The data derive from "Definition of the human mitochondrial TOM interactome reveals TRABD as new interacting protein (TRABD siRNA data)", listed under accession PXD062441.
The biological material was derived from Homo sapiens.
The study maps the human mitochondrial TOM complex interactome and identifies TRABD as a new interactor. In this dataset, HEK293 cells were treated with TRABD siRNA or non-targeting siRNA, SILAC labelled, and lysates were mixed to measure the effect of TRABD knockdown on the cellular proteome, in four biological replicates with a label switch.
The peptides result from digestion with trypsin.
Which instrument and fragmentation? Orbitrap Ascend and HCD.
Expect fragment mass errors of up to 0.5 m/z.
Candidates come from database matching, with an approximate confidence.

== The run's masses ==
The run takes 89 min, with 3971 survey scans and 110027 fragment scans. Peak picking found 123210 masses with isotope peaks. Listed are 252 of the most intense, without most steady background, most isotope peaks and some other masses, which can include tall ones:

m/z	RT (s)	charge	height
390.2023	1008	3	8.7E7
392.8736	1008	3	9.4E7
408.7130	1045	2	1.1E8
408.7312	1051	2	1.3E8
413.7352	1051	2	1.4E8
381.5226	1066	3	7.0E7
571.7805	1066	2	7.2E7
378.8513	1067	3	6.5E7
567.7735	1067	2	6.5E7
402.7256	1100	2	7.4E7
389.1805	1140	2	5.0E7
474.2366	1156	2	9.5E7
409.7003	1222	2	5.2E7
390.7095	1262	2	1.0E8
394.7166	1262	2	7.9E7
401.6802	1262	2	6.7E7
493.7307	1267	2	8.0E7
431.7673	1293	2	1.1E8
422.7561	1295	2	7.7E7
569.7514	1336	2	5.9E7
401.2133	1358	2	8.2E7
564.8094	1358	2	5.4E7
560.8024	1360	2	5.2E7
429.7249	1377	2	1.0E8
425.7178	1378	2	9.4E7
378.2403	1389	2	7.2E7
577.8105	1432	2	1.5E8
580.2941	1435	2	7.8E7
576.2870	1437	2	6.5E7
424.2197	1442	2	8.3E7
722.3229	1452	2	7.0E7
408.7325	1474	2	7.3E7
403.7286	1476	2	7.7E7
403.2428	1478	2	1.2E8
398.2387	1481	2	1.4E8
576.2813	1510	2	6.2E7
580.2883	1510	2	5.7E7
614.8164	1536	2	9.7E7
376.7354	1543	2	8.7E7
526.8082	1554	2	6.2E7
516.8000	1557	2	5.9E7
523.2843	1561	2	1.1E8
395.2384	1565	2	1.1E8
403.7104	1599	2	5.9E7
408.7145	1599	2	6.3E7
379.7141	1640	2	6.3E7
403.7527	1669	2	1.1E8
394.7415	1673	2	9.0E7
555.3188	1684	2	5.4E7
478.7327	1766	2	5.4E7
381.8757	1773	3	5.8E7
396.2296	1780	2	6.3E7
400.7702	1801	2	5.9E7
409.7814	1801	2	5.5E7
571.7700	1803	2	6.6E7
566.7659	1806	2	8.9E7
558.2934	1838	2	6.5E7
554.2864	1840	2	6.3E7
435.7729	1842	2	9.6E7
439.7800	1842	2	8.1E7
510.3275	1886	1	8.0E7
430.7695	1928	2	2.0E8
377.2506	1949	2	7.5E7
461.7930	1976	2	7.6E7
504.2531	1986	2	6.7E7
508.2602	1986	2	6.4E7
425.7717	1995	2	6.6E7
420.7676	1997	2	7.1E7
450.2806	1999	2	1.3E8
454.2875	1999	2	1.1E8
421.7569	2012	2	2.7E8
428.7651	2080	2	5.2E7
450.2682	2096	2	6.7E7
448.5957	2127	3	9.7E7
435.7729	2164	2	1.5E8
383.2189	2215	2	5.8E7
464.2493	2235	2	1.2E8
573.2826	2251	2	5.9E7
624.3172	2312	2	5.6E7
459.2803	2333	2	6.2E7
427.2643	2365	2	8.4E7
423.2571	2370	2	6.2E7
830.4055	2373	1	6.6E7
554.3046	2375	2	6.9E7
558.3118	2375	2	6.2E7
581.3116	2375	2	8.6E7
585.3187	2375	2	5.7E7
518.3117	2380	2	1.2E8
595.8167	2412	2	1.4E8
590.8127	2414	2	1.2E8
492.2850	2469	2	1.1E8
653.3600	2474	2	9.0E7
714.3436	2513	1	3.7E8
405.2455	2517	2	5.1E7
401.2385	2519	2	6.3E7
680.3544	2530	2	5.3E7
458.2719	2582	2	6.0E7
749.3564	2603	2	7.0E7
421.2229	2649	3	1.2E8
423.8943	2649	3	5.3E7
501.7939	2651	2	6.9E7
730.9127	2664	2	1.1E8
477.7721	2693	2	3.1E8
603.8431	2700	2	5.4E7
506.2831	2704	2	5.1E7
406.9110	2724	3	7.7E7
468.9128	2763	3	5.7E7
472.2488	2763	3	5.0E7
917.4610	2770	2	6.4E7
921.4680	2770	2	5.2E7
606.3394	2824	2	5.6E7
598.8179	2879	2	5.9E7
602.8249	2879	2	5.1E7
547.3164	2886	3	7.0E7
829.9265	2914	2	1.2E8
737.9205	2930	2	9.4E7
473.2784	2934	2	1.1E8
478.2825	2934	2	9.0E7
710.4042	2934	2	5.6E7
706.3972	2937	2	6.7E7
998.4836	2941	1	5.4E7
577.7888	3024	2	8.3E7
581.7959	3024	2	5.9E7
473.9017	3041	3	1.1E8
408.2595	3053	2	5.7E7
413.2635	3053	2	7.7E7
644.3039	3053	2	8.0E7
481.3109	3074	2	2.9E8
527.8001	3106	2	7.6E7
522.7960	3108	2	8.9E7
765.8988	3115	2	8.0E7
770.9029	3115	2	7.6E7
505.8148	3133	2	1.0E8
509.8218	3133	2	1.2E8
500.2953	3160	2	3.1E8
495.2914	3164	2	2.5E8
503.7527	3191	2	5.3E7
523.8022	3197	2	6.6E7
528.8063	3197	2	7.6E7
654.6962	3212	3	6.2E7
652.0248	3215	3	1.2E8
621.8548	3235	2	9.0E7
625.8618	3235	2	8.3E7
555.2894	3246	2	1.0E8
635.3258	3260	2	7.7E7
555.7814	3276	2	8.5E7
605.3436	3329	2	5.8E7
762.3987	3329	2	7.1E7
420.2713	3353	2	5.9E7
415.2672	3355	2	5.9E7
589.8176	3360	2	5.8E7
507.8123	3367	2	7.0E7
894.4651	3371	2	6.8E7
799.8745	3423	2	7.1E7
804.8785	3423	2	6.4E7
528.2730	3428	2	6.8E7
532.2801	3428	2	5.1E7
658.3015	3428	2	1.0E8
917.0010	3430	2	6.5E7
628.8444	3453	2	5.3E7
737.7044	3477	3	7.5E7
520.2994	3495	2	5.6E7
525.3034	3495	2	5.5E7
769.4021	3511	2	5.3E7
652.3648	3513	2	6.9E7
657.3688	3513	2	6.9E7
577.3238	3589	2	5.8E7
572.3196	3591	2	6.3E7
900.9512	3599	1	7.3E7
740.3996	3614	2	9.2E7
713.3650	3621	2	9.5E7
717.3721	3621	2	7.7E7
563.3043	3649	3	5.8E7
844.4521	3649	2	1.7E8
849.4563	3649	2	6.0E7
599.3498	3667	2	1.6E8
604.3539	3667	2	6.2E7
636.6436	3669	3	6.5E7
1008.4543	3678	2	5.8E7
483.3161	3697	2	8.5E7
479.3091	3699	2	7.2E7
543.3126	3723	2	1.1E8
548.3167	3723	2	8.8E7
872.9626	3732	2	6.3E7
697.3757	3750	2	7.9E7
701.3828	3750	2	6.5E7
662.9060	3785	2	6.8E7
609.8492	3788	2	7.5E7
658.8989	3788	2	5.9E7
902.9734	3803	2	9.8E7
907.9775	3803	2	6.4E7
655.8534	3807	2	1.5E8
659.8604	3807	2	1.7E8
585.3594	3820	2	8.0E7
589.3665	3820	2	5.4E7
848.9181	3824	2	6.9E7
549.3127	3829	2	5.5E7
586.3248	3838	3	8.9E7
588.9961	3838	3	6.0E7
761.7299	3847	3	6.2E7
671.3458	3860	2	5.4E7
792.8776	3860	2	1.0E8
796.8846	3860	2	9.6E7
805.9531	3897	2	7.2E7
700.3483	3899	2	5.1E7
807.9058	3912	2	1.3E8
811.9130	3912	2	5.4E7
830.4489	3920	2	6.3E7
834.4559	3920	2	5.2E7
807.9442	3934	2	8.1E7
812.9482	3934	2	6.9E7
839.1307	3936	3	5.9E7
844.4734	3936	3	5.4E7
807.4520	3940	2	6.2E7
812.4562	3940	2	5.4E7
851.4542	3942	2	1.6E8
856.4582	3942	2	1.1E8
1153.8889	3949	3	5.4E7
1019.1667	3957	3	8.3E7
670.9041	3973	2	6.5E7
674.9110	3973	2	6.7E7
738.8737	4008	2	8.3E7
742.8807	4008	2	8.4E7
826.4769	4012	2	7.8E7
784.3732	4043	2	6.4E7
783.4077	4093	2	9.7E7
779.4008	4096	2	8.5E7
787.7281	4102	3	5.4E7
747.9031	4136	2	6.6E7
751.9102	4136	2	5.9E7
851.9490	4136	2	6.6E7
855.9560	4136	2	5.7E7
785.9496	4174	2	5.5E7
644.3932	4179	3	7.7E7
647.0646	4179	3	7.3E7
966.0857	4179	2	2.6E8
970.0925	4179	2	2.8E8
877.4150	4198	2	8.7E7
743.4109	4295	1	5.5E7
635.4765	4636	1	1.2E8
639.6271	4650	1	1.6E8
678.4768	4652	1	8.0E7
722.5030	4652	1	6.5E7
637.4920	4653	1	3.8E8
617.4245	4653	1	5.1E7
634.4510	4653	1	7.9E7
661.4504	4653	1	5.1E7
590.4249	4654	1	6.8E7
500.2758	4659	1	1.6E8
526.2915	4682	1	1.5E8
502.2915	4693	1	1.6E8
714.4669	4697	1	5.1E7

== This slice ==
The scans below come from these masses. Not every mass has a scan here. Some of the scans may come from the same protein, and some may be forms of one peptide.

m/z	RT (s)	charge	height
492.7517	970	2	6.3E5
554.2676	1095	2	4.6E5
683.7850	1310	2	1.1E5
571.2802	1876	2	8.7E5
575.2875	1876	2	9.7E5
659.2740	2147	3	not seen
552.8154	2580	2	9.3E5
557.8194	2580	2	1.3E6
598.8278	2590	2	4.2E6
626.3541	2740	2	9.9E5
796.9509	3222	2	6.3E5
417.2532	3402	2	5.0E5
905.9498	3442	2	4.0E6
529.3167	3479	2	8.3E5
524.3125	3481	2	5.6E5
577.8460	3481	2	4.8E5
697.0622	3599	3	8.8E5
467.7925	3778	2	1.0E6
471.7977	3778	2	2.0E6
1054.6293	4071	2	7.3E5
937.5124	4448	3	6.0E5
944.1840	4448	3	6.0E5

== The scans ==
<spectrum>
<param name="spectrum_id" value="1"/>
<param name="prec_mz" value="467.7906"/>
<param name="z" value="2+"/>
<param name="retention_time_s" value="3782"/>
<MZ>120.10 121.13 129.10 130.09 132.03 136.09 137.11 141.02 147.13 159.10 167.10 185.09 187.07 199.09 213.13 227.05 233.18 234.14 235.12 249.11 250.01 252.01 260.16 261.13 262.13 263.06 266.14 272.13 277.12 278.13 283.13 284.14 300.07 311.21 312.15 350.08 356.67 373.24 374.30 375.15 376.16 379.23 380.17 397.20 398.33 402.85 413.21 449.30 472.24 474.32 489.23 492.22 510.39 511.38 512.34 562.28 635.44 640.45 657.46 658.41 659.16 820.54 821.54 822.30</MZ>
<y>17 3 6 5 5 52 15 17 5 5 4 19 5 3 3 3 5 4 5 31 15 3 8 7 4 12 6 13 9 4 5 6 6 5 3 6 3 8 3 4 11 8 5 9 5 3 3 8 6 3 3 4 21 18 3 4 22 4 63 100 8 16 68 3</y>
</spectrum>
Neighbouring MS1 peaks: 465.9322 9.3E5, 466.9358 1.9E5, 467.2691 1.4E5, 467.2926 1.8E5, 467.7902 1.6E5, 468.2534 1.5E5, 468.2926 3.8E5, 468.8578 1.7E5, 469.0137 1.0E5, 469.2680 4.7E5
Ions assigned: y1 at 147.13; y2 at 260.16; y3 at 373.24; y4 at 472.24; y5 at 635.44; y6 at 821.54; b2 at 300.07; b4 at 562.28; y1-H2O at 129.10; b5-H2O at 657.46; a2 at 272.13; imm(Y) at 136.09; imm(W) at 159.10
Proposed sequence: LWYVLLK
Confidence: confident, 98%
Source protein: Large ribosomal subunit protein uL29m (MRPL47, Q9HD33)

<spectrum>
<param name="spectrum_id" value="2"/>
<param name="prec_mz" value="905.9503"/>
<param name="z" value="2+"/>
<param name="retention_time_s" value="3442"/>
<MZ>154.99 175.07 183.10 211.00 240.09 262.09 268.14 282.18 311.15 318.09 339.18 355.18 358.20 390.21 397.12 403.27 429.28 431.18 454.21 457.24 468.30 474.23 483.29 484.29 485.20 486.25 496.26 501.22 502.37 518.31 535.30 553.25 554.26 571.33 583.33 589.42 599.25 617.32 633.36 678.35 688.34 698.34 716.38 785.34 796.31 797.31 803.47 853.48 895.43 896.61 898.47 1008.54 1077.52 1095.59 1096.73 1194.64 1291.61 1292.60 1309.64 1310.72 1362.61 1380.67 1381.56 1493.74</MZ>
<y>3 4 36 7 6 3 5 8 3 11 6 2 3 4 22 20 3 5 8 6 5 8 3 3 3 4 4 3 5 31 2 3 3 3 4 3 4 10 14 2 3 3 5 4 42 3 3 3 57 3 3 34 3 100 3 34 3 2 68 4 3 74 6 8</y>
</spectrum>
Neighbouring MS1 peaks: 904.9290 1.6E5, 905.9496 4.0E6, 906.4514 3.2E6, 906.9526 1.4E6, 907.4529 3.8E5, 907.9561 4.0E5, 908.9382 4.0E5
Ions assigned: y1 at 175.07; y2 at 262.09; y3 at 390.21; y4 at 518.31; y5 at 633.36; y6 at 796.31; y7 at 895.43; y8 at 1008.54; y9 at 1095.59; y10 at 1194.64; y11 at 1309.64; y12 at 1380.67; y13 at 1493.74; b3 at 318.09; b4 at 431.18; b5 at 502.37; b6 at 617.32; b7 at 716.38; b8 at 803.47; y4-NH3 at 501.22; y9-H2O at 1077.52; y11-H2O at 1291.61; y12-H2O at 1362.61; b6-H2O at 599.25; b7-H2O at 698.34; b8-H2O at 785.34; b9-H2O at 898.47; a4 at 403.27; a5 at 474.23; a7 at 688.34; y6+i at 797.31; y7+i at 896.61; y9+i at 1096.73; y11+i at 1310.72; y12+i at 1381.56
Proposed sequence: YGPIADVSIVYDQQSR
Confidence: confident, 99%
Source protein: Transformer-2 protein homolog beta (TRA2B, P62995)

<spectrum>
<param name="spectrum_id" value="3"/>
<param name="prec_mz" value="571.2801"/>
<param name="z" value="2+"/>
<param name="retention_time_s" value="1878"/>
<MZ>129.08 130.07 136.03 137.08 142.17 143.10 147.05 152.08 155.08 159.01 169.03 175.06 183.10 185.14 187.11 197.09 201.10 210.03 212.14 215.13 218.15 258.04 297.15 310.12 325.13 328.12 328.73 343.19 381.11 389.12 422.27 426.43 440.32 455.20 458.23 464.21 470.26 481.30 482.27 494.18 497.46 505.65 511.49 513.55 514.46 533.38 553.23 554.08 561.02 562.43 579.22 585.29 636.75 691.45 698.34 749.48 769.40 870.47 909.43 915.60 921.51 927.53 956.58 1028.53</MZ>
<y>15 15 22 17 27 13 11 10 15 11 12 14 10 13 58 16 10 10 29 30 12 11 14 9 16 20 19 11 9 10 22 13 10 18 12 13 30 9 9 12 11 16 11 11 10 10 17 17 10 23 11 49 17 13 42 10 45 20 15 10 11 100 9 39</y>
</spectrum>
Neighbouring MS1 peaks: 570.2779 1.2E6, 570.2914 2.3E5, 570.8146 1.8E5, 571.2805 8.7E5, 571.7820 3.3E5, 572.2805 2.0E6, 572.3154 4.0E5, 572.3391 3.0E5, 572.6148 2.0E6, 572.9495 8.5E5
Ions assigned: y1 at 147.05; y2 at 310.12; y3 at 470.26; y4 at 585.29; y5 at 698.34; y6 at 769.40; y7 at 870.47; y8 at 927.53; y9 at 1028.53; b2 at 215.13; y8-H2O at 909.43; b2-H2O at 197.09; a2 at 187.11; parent-H2O^2 at 562.43; imm(Y) at 136.03
Proposed sequence: LTGTAIDC(+57.02)YK
Confidence: confident, 99%
Source protein: Pre-mRNA-splicing factor 38A (PRPF38A, Q8NAV1)

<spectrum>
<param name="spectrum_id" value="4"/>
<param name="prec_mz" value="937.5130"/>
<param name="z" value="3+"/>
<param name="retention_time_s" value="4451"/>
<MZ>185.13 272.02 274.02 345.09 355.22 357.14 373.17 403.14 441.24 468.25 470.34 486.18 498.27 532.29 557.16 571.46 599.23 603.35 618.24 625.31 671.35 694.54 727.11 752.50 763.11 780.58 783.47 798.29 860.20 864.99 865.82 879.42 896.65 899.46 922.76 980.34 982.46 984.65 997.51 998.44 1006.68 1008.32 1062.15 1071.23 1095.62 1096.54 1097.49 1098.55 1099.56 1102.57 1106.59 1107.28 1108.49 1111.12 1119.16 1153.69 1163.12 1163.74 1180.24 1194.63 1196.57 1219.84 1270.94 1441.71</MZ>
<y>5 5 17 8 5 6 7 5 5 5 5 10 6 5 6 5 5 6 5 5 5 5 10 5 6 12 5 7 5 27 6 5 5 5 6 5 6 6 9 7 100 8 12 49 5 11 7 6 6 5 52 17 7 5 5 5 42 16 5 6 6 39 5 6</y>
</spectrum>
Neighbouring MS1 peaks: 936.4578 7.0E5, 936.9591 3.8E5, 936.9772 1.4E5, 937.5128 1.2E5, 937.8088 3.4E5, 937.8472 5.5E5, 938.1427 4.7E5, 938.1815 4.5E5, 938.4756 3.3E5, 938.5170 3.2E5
Ions assigned: y3 at 345.09; y7 at 783.47; y8^2 at 470.34; y13^2 at 727.11; y15^2 at 864.99; y18^2 at 1006.68; y19^2 at 1071.23; y20^2 at 1106.59; y21^2 at 1163.12; y22^2 at 1219.84; b3 at 274.02; b4 at 373.17; b5 at 486.18; b6 at 599.23; y18-H2O^2 at 997.51; y19-H2O^2 at 1062.15; b5-H2O at 468.25
Proposed sequence: TGDVLLAEPADFESLLLSRPVLEGLR
Confidence: confident, 99%
Source protein: Probable ATP-dependent RNA helicase DDX20 (DDX20, Q9UHI6)

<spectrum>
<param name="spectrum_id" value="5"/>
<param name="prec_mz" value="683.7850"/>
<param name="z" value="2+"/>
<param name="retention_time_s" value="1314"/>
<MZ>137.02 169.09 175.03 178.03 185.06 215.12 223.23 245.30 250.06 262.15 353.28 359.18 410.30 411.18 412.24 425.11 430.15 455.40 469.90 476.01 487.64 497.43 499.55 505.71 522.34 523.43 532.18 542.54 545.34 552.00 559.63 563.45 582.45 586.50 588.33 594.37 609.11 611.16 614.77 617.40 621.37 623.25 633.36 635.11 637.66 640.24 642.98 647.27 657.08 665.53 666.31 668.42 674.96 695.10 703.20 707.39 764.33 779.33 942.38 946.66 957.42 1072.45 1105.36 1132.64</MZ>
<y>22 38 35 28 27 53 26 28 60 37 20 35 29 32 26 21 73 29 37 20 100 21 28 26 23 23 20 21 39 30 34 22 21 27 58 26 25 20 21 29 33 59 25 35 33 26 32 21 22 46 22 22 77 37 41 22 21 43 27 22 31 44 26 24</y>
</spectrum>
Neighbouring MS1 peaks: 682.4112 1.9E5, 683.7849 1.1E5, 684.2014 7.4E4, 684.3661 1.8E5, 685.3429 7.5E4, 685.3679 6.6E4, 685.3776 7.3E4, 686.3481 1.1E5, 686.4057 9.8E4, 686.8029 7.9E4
Ions assigned: y1 at 175.03; y2 at 262.15; y3 at 425.11; y4 at 588.33; y5 at 703.20; y6^2 at 430.15; y7^2 at 487.64; y8^2 at 545.34; b6 at 779.33; b7 at 942.38; b8 at 1105.36; b5-NH3 at 647.27; a2 at 250.06; parent-H2O^2 at 674.96
Proposed sequence: (+57.02)-GYDDRDYYSR
Confidence: likely, 75%
Source protein: Transformer-2 protein homolog beta (TRA2B, P62995), if the peptide is right

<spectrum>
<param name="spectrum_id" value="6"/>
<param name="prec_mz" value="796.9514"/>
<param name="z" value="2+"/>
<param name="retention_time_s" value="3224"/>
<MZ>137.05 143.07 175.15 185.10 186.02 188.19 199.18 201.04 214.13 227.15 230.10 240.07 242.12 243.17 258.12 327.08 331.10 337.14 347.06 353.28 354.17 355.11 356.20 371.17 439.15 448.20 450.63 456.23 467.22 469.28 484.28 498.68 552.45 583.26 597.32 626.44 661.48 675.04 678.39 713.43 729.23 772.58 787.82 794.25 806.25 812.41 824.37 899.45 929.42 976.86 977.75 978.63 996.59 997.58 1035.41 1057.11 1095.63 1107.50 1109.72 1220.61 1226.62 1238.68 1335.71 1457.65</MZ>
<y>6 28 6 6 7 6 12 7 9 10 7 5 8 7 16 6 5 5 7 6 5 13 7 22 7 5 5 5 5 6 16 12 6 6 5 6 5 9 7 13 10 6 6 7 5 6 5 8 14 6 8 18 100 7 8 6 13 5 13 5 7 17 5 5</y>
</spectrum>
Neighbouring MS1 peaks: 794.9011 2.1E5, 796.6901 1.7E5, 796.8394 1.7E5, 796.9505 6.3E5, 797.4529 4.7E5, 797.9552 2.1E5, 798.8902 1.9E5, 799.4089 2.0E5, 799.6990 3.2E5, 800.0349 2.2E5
Ions assigned: y5 at 626.44; y6 at 713.43; y7 at 812.41; y8 at 899.45; y9 at 996.59; y9^2 at 498.68; y10 at 1109.72; y11 at 1238.68; b2 at 227.15; b3 at 355.11; b4 at 484.28; b5 at 597.32; b10 at 1095.63; y1-H2O at 137.05; y9-H2O at 978.63; y11-H2O at 1220.61; y12-H2O^2 at 675.04; b3-H2O at 337.14; b4-NH3 at 467.22; a2 at 199.18; a4 at 456.23; y9+i at 997.58
Proposed sequence: ILQELPSVSQETLK(+8.01)
Confidence: confident, 99%
Source protein: Protein IWS1 homolog (IWS1, Q96ST2)

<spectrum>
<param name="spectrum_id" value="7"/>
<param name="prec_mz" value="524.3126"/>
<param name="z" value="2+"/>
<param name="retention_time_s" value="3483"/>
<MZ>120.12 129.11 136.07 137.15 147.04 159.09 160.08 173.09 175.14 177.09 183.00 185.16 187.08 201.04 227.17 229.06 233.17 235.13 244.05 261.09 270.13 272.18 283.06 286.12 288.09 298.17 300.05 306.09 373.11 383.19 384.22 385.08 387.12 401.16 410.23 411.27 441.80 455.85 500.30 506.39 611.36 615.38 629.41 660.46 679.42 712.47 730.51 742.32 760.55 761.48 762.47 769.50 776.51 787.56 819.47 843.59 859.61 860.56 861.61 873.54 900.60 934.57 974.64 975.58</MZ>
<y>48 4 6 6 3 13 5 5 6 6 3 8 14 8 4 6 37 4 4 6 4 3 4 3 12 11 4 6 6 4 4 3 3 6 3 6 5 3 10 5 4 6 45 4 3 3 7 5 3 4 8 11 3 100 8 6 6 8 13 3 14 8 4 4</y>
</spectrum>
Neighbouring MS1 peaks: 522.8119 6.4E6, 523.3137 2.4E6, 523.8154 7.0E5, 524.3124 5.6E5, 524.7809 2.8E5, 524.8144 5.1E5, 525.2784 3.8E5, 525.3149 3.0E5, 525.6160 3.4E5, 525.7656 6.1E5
Ions assigned: y1 at 175.14; y2 at 288.09; y4 at 500.30; y5 at 629.41; y6 at 730.51; y7 at 787.56; y8 at 900.60; b2 at 261.09; b7 at 760.55; b8 at 873.54; y2-H2O at 270.13; y3-H2O at 383.19; y5-H2O at 611.36; y6-H2O at 712.47; y7-H2O at 769.50; b3-H2O at 300.05; a2 at 233.17
Proposed sequence: FLGTEVLLR
Confidence: confident, 99%
Source protein: RNA-binding protein 12B (RBM12B, Q8IXT5)

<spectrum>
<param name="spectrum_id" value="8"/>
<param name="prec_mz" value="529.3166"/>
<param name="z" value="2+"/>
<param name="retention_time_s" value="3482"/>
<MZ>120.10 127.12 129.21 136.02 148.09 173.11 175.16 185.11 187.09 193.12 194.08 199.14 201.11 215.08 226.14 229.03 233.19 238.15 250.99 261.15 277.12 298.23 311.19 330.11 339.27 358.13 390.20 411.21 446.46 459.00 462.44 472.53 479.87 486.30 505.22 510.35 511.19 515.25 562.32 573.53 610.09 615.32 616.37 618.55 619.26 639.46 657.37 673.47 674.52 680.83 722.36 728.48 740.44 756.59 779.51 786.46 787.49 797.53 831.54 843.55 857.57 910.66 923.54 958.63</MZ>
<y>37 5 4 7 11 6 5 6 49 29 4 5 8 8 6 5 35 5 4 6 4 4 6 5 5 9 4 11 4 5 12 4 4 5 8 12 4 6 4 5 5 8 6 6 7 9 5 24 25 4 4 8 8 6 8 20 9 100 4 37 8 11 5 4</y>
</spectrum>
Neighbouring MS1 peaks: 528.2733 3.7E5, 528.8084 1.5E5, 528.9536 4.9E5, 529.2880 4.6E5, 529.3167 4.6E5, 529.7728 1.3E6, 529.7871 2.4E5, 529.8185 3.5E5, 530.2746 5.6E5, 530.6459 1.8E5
Relative to scan 7, the neutral mass is about 10.01 Da heavier. Shared peaks include that scan's b2. Shifted by that mass: that scan's y1 to 185.11, y2 to 298.23, y4 to 510.35, y5 to 639.46, y6 to 740.44.
Ions assigned: y1 at 185.11; y2 at 298.23; y3 at 411.21; y4 at 510.35; y5 at 639.46; y6 at 740.44; y7 at 797.53; y8 at 910.66; b2 at 261.15; y7-H2O at 779.51; a2 at 233.19; y4+i at 511.19
Proposed sequence: FLGTEVLLR(+10.01)
Confidence: confident, 99%
Source protein: RNA-binding protein 12B (RBM12B, Q8IXT5)

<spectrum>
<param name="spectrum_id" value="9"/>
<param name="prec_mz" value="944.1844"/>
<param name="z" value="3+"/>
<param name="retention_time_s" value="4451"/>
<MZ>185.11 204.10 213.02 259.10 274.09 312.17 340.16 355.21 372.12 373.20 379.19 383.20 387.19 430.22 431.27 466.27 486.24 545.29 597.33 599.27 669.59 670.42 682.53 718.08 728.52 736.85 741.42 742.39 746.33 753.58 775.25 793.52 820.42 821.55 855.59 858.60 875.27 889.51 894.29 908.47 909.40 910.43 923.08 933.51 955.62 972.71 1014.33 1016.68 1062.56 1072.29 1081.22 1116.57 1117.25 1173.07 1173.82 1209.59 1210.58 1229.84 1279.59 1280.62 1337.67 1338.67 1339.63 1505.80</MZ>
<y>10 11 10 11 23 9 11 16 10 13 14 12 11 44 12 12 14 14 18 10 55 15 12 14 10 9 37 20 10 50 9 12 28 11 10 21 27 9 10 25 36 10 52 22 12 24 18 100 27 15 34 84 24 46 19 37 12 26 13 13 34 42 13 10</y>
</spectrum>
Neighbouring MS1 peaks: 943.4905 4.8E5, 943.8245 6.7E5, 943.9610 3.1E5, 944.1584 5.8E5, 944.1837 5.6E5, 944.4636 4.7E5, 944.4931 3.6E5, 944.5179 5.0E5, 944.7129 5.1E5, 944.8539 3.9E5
Compared with scan 4, this peptide measures about 20.01 Da heavier. Recurring here: scan 4's b3, b4, b5 and b6. Shifted by that mass, divided by the ion's charge: that scan's y13^2 to 736.85, y15^2 to 875.27, y18^2 to 1016.68, y19^2 to 1081.22, y20^2 to 1116.57.
Ions assigned: y1 at 185.11; y3 at 355.21; y5 at 597.33; y7 at 793.52; y13^2 at 736.85; y15^2 at 875.27; y18^2 at 1016.68; y19^2 at 1081.22; y20^2 at 1116.57; y21^2 at 1173.07; y22^3 at 820.42; y23^2 at 1279.59; b3 at 274.09; b4 at 373.20; b5 at 486.24; b6 at 599.27; y4-H2O at 466.27; y19-H2O^2 at 1072.29; y22^2 or b23-H2O^2 at 1229.84
Proposed sequence: TGDVLLAEPADFESLLLSR(+10.01)PVLEGLR(+10.01)
Confidence: confident, 99%
Source protein: Probable ATP-dependent RNA helicase DDX20 (DDX20, Q9UHI6)

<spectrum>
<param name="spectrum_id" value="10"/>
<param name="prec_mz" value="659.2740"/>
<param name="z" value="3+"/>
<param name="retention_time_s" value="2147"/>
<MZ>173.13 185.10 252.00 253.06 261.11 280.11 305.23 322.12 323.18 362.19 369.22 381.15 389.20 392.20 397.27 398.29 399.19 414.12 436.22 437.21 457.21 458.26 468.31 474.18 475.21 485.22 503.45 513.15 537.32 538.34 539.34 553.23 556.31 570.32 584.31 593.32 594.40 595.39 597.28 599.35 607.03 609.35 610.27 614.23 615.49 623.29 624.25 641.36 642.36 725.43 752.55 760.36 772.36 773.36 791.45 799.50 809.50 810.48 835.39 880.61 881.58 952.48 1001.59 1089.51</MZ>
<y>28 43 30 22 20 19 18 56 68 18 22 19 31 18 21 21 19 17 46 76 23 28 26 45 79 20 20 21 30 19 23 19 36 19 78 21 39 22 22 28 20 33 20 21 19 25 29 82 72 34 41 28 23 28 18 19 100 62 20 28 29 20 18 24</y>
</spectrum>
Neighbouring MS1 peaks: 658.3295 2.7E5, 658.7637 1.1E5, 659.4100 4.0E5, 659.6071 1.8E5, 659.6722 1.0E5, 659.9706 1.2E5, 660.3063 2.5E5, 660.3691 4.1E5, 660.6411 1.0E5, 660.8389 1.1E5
Ions assigned: y1 at 185.10; y2 at 322.12; y4 at 597.28; y5 at 760.36; y9^3 at 436.22; y11^2 at 752.55; b8^2 at 458.26; y2-NH3 at 305.23
Proposed sequence: LQTEAQEDDWYDC(+57.02)HR(+10.01)
Confidence: unlikely, 35%
Source protein: Probable ATP-dependent RNA helicase DDX20 (DDX20, Q9UHI6), if the peptide is right

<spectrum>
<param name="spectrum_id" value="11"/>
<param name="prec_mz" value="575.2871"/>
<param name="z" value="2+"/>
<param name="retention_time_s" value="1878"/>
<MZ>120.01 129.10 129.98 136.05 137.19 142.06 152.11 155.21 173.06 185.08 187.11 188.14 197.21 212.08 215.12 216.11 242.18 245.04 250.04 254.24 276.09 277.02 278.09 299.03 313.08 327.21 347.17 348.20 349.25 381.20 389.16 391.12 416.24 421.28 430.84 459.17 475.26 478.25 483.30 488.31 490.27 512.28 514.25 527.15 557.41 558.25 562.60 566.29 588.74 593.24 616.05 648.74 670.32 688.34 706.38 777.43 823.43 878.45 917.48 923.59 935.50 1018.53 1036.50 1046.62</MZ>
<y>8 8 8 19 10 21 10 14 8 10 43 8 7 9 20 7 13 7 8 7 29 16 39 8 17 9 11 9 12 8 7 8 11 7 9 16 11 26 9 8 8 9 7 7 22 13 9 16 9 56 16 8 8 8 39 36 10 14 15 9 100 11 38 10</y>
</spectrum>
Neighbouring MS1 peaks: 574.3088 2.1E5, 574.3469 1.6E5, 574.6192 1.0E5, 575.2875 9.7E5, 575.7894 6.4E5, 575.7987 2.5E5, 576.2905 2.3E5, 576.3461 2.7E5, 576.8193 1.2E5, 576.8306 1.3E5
Compared with scan 3, this peptide measures about 8.01 Da heavier. Shared peaks include that scan's b2. Shifted by that mass: that scan's y1 to 155.21, y3 to 478.25, y4 to 593.24, y5 to 706.38, y6 to 777.43.
Ions assigned: y1 at 155.21; y3 at 478.25; y4 at 593.24; y5 at 706.38; y6 at 777.43; y6^2 at 389.16; y7 at 878.45; y8 at 935.50; y9 at 1036.50; b2 at 215.12; b6 at 557.41; y5-H2O at 688.34; y8-H2O at 917.48; y9-H2O at 1018.53; b2-H2O at 197.21; b3-H2O at 254.24; a2 at 187.11; a5 at 416.24; parent-H2O^2 at 566.29; imm(Y) at 136.05
Proposed sequence: LTGTAIDC(+57.02)YK(+8.01)
Confidence: confident, 99%
Source protein: Pre-mRNA-splicing factor 38A (PRPF38A, Q8NAV1)

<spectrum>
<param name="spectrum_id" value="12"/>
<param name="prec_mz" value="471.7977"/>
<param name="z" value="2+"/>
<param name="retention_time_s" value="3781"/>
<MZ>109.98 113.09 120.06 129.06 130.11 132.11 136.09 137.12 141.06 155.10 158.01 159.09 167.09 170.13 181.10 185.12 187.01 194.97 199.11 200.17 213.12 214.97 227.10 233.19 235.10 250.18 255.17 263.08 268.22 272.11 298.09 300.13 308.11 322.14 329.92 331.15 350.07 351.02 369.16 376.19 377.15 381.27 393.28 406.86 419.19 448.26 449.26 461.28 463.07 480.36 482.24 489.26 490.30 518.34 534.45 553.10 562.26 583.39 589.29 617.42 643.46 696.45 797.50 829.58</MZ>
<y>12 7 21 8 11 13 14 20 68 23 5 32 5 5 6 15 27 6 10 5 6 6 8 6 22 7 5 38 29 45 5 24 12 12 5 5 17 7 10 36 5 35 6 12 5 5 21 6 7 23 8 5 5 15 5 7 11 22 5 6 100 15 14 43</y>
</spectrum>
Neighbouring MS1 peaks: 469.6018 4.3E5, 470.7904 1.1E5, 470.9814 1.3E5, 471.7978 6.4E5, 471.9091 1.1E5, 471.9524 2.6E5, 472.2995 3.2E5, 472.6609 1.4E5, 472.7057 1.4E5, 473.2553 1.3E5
Compared with scan 1, this peptide measures about 8.01 Da heavier. Shared peaks include that scan's b2 and b4. Moved by the same mass: that scan's y1 to 155.10, y2 to 268.22, y3 to 381.27, y4 to 480.36, y5 to 643.46.
Ions assigned: y1 at 155.10; y2 at 268.22; y3 at 381.27; y4 at 480.36; y5 at 643.46; y5^2 at 322.14; y6 at 829.58; b2 at 300.13; b4 at 562.26; y1-H2O at 137.12; y2-H2O at 250.18; a2 at 272.11; imm(Y) at 136.09; imm(W) at 159.09
Proposed sequence: LWYVLLK(+8.01)
Confidence: confident, 99%
Source protein: Large ribosomal subunit protein uL29m (MRPL47, Q9HD33)

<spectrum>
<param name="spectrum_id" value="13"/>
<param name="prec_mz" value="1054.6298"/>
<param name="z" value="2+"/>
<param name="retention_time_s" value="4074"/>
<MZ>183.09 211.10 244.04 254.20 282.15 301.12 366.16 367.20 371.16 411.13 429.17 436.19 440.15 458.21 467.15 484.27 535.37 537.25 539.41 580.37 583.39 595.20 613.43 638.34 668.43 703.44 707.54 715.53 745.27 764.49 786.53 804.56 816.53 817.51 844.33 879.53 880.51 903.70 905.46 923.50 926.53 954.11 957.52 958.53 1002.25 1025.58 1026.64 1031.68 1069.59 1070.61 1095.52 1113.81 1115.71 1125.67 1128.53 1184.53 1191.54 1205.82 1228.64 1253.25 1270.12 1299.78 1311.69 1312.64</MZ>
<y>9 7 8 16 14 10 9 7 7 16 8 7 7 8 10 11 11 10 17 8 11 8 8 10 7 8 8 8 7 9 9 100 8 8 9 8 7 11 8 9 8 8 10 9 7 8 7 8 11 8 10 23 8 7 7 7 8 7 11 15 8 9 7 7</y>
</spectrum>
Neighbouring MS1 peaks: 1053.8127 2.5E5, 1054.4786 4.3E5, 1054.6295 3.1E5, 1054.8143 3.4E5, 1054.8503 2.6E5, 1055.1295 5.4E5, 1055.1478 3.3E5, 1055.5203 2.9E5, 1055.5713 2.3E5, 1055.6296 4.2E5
Ions assigned: y6 at 707.54; y7 at 804.56; y8 at 903.70; y10 at 1113.81; y12 at 1299.78; b5 at 583.39; b11 at 1205.82; y7-H2O at 786.53; a6 at 668.43
Proposed sequence: LVNQQLLADPLVPPQLTIK(+8.01)
Confidence: likely, 75%
Source protein: NADH-ubiquinone oxidoreductase 75 kDa subunit, mitochondrial (NDUFS1, P28331), if the peptide is right

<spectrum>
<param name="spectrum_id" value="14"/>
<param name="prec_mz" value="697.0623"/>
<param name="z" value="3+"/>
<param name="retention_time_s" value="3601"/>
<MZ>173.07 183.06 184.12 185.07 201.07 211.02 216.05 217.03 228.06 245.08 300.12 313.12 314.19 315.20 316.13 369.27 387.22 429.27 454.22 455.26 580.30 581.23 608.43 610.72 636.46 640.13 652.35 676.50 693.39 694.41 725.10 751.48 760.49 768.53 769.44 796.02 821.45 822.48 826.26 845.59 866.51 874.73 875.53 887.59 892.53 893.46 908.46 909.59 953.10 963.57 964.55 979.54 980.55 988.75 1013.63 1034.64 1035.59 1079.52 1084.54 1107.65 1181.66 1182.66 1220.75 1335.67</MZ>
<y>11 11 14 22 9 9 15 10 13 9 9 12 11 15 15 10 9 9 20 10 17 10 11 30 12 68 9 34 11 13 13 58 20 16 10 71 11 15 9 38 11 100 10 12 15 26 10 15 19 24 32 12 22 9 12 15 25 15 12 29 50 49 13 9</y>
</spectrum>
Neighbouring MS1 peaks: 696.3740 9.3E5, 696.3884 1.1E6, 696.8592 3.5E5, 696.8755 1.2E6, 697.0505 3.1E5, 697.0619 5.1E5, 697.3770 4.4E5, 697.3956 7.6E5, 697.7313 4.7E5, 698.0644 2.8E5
Ions assigned: y3 at 369.27; y7 at 751.48; y8 at 887.59; y10 at 1107.65; y11 at 1220.75; y11^2 at 610.72; y12 at 1335.67; y13^2 at 725.10; y14^2 at 760.49; y15^2 at 796.02; y16^2 at 845.59; y17^2 at 909.59; y19^2 at 988.75; y5-NH3 at 580.30; b10-H2O at 964.55; y1 or b2 at 185.07; y18^2 or b19^2 at 953.10
Proposed sequence: IASQVAALDLGYK(+8.01)PGVEAIR(+10.01)
Confidence: confident, 99%
Source protein: NADH-ubiquinone oxidoreductase 75 kDa subunit, mitochondrial (NDUFS1, P28331)

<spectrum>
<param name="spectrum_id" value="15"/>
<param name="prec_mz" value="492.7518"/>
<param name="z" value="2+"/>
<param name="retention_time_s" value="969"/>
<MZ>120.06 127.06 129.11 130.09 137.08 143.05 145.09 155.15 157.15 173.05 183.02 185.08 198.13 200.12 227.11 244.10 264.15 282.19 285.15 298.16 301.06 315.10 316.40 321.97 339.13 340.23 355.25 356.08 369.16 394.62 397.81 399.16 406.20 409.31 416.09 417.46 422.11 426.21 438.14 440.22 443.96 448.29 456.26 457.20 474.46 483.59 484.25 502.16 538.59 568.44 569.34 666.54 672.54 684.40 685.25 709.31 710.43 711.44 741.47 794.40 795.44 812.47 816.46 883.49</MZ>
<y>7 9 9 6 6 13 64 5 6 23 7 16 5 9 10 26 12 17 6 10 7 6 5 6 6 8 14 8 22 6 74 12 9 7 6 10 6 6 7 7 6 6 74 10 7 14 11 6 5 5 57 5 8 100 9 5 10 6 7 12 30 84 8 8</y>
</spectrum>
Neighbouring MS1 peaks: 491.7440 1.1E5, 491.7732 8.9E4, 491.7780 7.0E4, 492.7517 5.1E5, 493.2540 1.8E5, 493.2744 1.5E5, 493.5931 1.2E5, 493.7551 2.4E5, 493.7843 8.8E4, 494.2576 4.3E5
Ions assigned: y1 at 185.08; y2 at 282.19; y3 at 369.16; y4 at 456.26; y5 at 569.34; y5^2 at 285.15; y6 at 684.40; y7 at 812.47; y8 at 883.49; b2 at 173.05; b3 at 301.06; b4 at 416.09; y2-H2O at 264.15; y4-H2O at 438.14; y7-H2O at 794.40; y7-NH3 at 795.44; y7-H2O^2 at 397.81; b2-H2O at 155.15; b4-NH3 at 399.16; a2 at 145.09; parent-H2O^2 at 483.59; y4+i at 457.20; y6+i at 685.25
Proposed sequence: TAQDLSSPR(+10.01)
Confidence: confident, 99%
Source protein: Probable ATP-dependent RNA helicase DDX20 (DDX20, Q9UHI6)

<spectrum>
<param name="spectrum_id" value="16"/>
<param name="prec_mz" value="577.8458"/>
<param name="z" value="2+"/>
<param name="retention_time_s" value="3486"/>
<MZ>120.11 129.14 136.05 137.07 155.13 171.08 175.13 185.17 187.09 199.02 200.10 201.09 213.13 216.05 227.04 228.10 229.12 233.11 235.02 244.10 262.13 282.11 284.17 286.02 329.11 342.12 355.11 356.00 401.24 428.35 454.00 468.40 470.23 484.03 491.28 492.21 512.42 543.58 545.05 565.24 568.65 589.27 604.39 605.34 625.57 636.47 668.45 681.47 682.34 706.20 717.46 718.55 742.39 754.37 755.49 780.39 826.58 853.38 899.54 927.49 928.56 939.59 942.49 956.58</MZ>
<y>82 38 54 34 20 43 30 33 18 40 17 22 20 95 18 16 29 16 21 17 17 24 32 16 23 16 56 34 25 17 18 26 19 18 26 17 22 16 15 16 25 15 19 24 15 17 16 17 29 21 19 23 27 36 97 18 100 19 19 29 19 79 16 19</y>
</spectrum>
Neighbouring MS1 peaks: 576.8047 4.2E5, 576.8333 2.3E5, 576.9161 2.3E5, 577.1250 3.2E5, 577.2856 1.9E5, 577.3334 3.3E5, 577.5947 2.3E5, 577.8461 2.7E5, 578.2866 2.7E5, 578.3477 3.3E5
Ions assigned: y1 at 155.13; y3 at 355.11; y4 at 468.40; y5^2 at 284.17; y6 at 668.45; y7 at 755.49; y8 at 826.58; y9 at 939.59; b2 at 216.05; b3 at 329.11; b2-NH3 at 199.02; b5-NH3 or y9^2 at 470.23
Proposed sequence: TNLASTVLSLK(+8.01)
Confidence: confident, 99%
Source protein: ATP-dependent RNA helicase DHX8 (DHX8, Q14562)

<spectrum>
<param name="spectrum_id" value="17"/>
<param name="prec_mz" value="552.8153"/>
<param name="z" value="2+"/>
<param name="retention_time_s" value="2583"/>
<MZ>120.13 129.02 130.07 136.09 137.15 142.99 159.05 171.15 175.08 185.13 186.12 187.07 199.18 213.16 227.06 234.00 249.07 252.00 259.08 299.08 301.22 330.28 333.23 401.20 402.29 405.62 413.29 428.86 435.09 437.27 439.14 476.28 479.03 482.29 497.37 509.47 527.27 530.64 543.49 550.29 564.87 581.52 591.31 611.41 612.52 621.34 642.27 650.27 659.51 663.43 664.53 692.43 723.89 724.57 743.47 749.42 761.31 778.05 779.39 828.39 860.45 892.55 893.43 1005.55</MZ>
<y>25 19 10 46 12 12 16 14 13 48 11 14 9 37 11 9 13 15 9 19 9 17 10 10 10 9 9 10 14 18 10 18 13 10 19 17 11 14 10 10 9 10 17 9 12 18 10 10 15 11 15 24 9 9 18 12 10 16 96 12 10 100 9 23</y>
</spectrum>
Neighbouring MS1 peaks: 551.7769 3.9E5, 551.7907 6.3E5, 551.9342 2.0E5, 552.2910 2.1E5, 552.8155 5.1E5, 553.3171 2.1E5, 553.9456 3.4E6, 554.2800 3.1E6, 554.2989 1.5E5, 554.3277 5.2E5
Ions assigned: y1 at 175.08; y4 at 476.28; y5 at 591.31; y6 at 692.43; y7 at 779.39; y8 at 892.55; y9 at 1005.55; b2 at 213.16; b4 at 413.29; b6-H2O at 611.41; a2 at 185.13; y8+i at 893.43
Proposed sequence: VLISTDLTSR
Confidence: confident, 99%
Source protein: Probable ATP-dependent RNA helicase DDX20 (DDX20, Q9UHI6)

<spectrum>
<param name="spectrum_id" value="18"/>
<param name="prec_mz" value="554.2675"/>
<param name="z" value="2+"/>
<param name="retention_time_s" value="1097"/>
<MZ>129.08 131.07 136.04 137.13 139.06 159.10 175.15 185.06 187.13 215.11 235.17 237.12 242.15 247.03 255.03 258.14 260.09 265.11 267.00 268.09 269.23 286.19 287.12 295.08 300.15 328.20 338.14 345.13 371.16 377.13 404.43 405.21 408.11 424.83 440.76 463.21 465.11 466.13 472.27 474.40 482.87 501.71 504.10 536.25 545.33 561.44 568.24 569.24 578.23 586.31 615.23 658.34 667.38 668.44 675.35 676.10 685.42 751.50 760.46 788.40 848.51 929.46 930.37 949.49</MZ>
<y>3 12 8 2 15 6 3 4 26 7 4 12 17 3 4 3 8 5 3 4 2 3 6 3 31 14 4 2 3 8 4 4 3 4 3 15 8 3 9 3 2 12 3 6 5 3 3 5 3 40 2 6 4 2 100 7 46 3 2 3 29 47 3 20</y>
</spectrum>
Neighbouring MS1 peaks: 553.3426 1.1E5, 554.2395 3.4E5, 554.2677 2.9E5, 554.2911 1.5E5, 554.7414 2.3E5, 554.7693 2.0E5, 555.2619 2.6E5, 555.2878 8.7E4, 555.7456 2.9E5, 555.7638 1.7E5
Ions assigned: y1 at 185.06; y3 at 371.16; y4 at 472.27; y5 at 586.31; y6 at 685.42; y7 at 848.51; y8 at 949.49; b2 at 159.10; b3 at 260.09; y5-H2O at 568.24; y5-NH3 at 569.24; y6-H2O at 667.38; y9-H2O^2 at 501.71; b4-H2O at 405.21; a2 at 131.07; y2 or b3-H2O at 242.15; parent-H2O^2 at 545.33; imm(Y) at 136.04
Proposed sequence: SATYVNTEGR(+10.01)
Confidence: confident, 99%
Source protein: NADH-ubiquinone oxidoreductase 75 kDa subunit, mitochondrial (NDUFS1, P28331)

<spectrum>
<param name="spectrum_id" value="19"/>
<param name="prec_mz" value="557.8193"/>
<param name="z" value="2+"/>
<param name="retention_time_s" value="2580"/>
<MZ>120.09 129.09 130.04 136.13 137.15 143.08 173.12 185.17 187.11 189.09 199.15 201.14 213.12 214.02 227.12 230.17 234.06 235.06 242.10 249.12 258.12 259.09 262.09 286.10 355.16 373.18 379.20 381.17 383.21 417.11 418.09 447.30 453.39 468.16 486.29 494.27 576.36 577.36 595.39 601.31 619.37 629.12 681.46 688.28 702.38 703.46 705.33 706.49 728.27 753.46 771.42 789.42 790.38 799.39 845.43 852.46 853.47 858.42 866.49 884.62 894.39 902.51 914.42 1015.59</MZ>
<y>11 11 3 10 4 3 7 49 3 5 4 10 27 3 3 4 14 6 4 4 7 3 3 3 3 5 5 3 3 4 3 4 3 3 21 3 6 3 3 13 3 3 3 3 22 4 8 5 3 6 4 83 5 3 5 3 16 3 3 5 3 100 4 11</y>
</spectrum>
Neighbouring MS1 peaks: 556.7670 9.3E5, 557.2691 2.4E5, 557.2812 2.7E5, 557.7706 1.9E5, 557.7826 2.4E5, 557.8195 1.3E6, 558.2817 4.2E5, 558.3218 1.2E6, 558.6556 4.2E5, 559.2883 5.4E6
Against scan 17, the neutral mass is about 10.01 Da heavier. The peaks in common include that scan's b2. Moved by the same mass: scan 17's y4 to 486.29, y5 to 601.31, y6 to 702.38, y7 to 789.42, y8 to 902.51.
Ions assigned: y3 at 373.18; y4 at 486.29; y5 at 601.31; y6 at 702.38; y7 at 789.42; y8 at 902.51; y9 at 1015.59; b2 at 213.12; y3-H2O at 355.16; y7-H2O at 771.42; y1 or a2 at 185.17; y6+i at 703.46; y7+i at 790.38
Proposed sequence: VLISTDLTSR(+10.01)
Confidence: confident, 99%
Source protein: Probable ATP-dependent RNA helicase DDX20 (DDX20, Q9UHI6)

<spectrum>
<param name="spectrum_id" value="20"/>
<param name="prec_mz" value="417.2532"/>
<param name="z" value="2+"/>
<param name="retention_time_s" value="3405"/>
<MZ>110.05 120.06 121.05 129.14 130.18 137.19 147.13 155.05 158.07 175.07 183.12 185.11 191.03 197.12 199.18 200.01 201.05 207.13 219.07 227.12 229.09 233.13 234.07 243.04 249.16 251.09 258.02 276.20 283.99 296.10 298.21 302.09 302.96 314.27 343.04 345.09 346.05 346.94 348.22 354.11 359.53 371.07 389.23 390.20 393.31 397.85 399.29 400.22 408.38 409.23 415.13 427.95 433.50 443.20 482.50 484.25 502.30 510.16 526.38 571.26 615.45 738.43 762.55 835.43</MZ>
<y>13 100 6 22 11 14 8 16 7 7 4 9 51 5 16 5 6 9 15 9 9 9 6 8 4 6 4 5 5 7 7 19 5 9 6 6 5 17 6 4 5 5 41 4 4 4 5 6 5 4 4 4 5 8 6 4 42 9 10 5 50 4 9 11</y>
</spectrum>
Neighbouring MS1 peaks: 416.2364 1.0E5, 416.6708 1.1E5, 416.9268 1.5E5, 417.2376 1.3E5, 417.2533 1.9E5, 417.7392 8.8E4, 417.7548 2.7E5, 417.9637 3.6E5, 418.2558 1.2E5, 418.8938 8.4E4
Ions assigned: y1 at 155.05; y2 at 302.09; y3 at 389.23; y4 at 502.30; y5 at 615.45; y6 at 762.55; b2 at 219.07; y1-H2O at 137.19; y4-H2O at 484.25; b2-H2O at 201.05; b3-H2O at 314.27; a2 at 191.03; imm(F) at 120.06; y3+i at 390.20
Proposed sequence: AFIISFK(+8.01)
Confidence: confident, 99%
Source protein: Phosphopantothenate--cysteine ligase (PPCS, Q9HAB8)

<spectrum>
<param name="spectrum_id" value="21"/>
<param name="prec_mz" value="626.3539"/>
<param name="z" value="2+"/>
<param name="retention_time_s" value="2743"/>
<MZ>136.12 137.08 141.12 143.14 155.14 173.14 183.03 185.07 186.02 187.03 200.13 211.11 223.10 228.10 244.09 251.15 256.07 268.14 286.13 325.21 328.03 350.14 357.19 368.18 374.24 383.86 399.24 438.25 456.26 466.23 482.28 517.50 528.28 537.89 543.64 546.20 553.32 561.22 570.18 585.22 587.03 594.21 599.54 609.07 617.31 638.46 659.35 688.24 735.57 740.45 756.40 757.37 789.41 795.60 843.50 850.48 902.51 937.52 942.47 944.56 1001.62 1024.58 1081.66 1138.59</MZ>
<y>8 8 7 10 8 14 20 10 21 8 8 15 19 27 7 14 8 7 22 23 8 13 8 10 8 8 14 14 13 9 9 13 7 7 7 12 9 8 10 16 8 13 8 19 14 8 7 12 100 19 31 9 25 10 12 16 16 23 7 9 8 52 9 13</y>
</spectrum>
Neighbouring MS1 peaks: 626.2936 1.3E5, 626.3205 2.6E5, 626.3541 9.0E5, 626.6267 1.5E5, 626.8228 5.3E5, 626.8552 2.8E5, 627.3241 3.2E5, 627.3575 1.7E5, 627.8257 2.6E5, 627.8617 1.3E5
Ions assigned: y1 at 155.14; y2 at 268.14; y3 at 325.21; y4 at 438.25; y6 at 638.46; y7 at 735.57; y7^2 at 368.18; y8 at 850.48; y9 at 937.52; y10 at 1024.58; y11 at 1138.59; b2 at 228.10; y2-NH3 at 251.15; b2-NH3 at 211.11; a2 at 200.13; a4 at 374.24; parent-H2O^2 at 617.31
Proposed sequence: LNSSDPSLIGLK(+8.01)
Confidence: confident, 99%
Source protein: Probable ATP-dependent RNA helicase DDX20 (DDX20, Q9UHI6)

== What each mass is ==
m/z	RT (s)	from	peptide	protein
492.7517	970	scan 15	TAQDLSSPR(+10.01)	DDX20
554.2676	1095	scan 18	SATYVNTEGR(+10.01)	NDUFS1
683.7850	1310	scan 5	(+57.02)-GYDDRDYYSR (uncertain)	TRA2B, if the peptide is right
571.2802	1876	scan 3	LTGTAIDC(+57.02)YK	PRPF38A
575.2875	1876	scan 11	LTGTAIDC(+57.02)YK(+8.01)	PRPF38A
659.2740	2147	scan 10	LQTEAQEDDWYDC(+57.02)HR(+10.01) (only a guess)	DDX20, if the peptide is right
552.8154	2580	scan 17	VLISTDLTSR	DDX20
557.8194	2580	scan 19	VLISTDLTSR(+10.01)	DDX20
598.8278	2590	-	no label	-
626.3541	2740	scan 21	LNSSDPSLIGLK(+8.01)	DDX20
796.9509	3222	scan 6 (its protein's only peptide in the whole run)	ILQELPSVSQETLK(+8.01)	IWS1 (rests on one peptide)
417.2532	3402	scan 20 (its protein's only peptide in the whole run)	AFIISFK(+8.01)	PPCS (rests on one peptide)
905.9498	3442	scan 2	YGPIADVSIVYDQQSR	TRA2B
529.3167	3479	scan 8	FLGTEVLLR(+10.01)	RBM12B
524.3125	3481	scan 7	FLGTEVLLR	RBM12B
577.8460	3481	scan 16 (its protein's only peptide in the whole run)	TNLASTVLSLK(+8.01)	DHX8 (rests on one peptide)
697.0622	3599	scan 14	IASQVAALDLGYK(+8.01)PGVEAIR(+10.01)	NDUFS1
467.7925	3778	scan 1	LWYVLLK	MRPL47
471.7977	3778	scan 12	LWYVLLK(+8.01)	MRPL47
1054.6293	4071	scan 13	LVNQQLLADPLVPPQLTIK(+8.01) (uncertain)	NDUFS1, if the peptide is right
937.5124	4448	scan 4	TGDVLLAEPADFESLLLSRPVLEGLR	DDX20
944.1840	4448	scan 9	TGDVLLAEPADFESLLLSR(+10.01)PVLEGLR(+10.01)	DDX20

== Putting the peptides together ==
- Scans 4, 9, 15, 17, 19 and 21: 4 peptides of Probable ATP-dependent RNA helicase DDX20 (DDX20, Q9UHI6). These scans cover residues 42-50, 53-78, 266-277 and 362-371 of its 824 residues. Scan 10 may belong here too.
- Scans 14 and 18: 2 peptides of NADH-ubiquinone oxidoreductase 75 kDa subunit, mitochondrial (NDUFS1, P28331). These scans cover residues 519-538 and 593-602 of its 727 residues. Scan 13 may belong here too.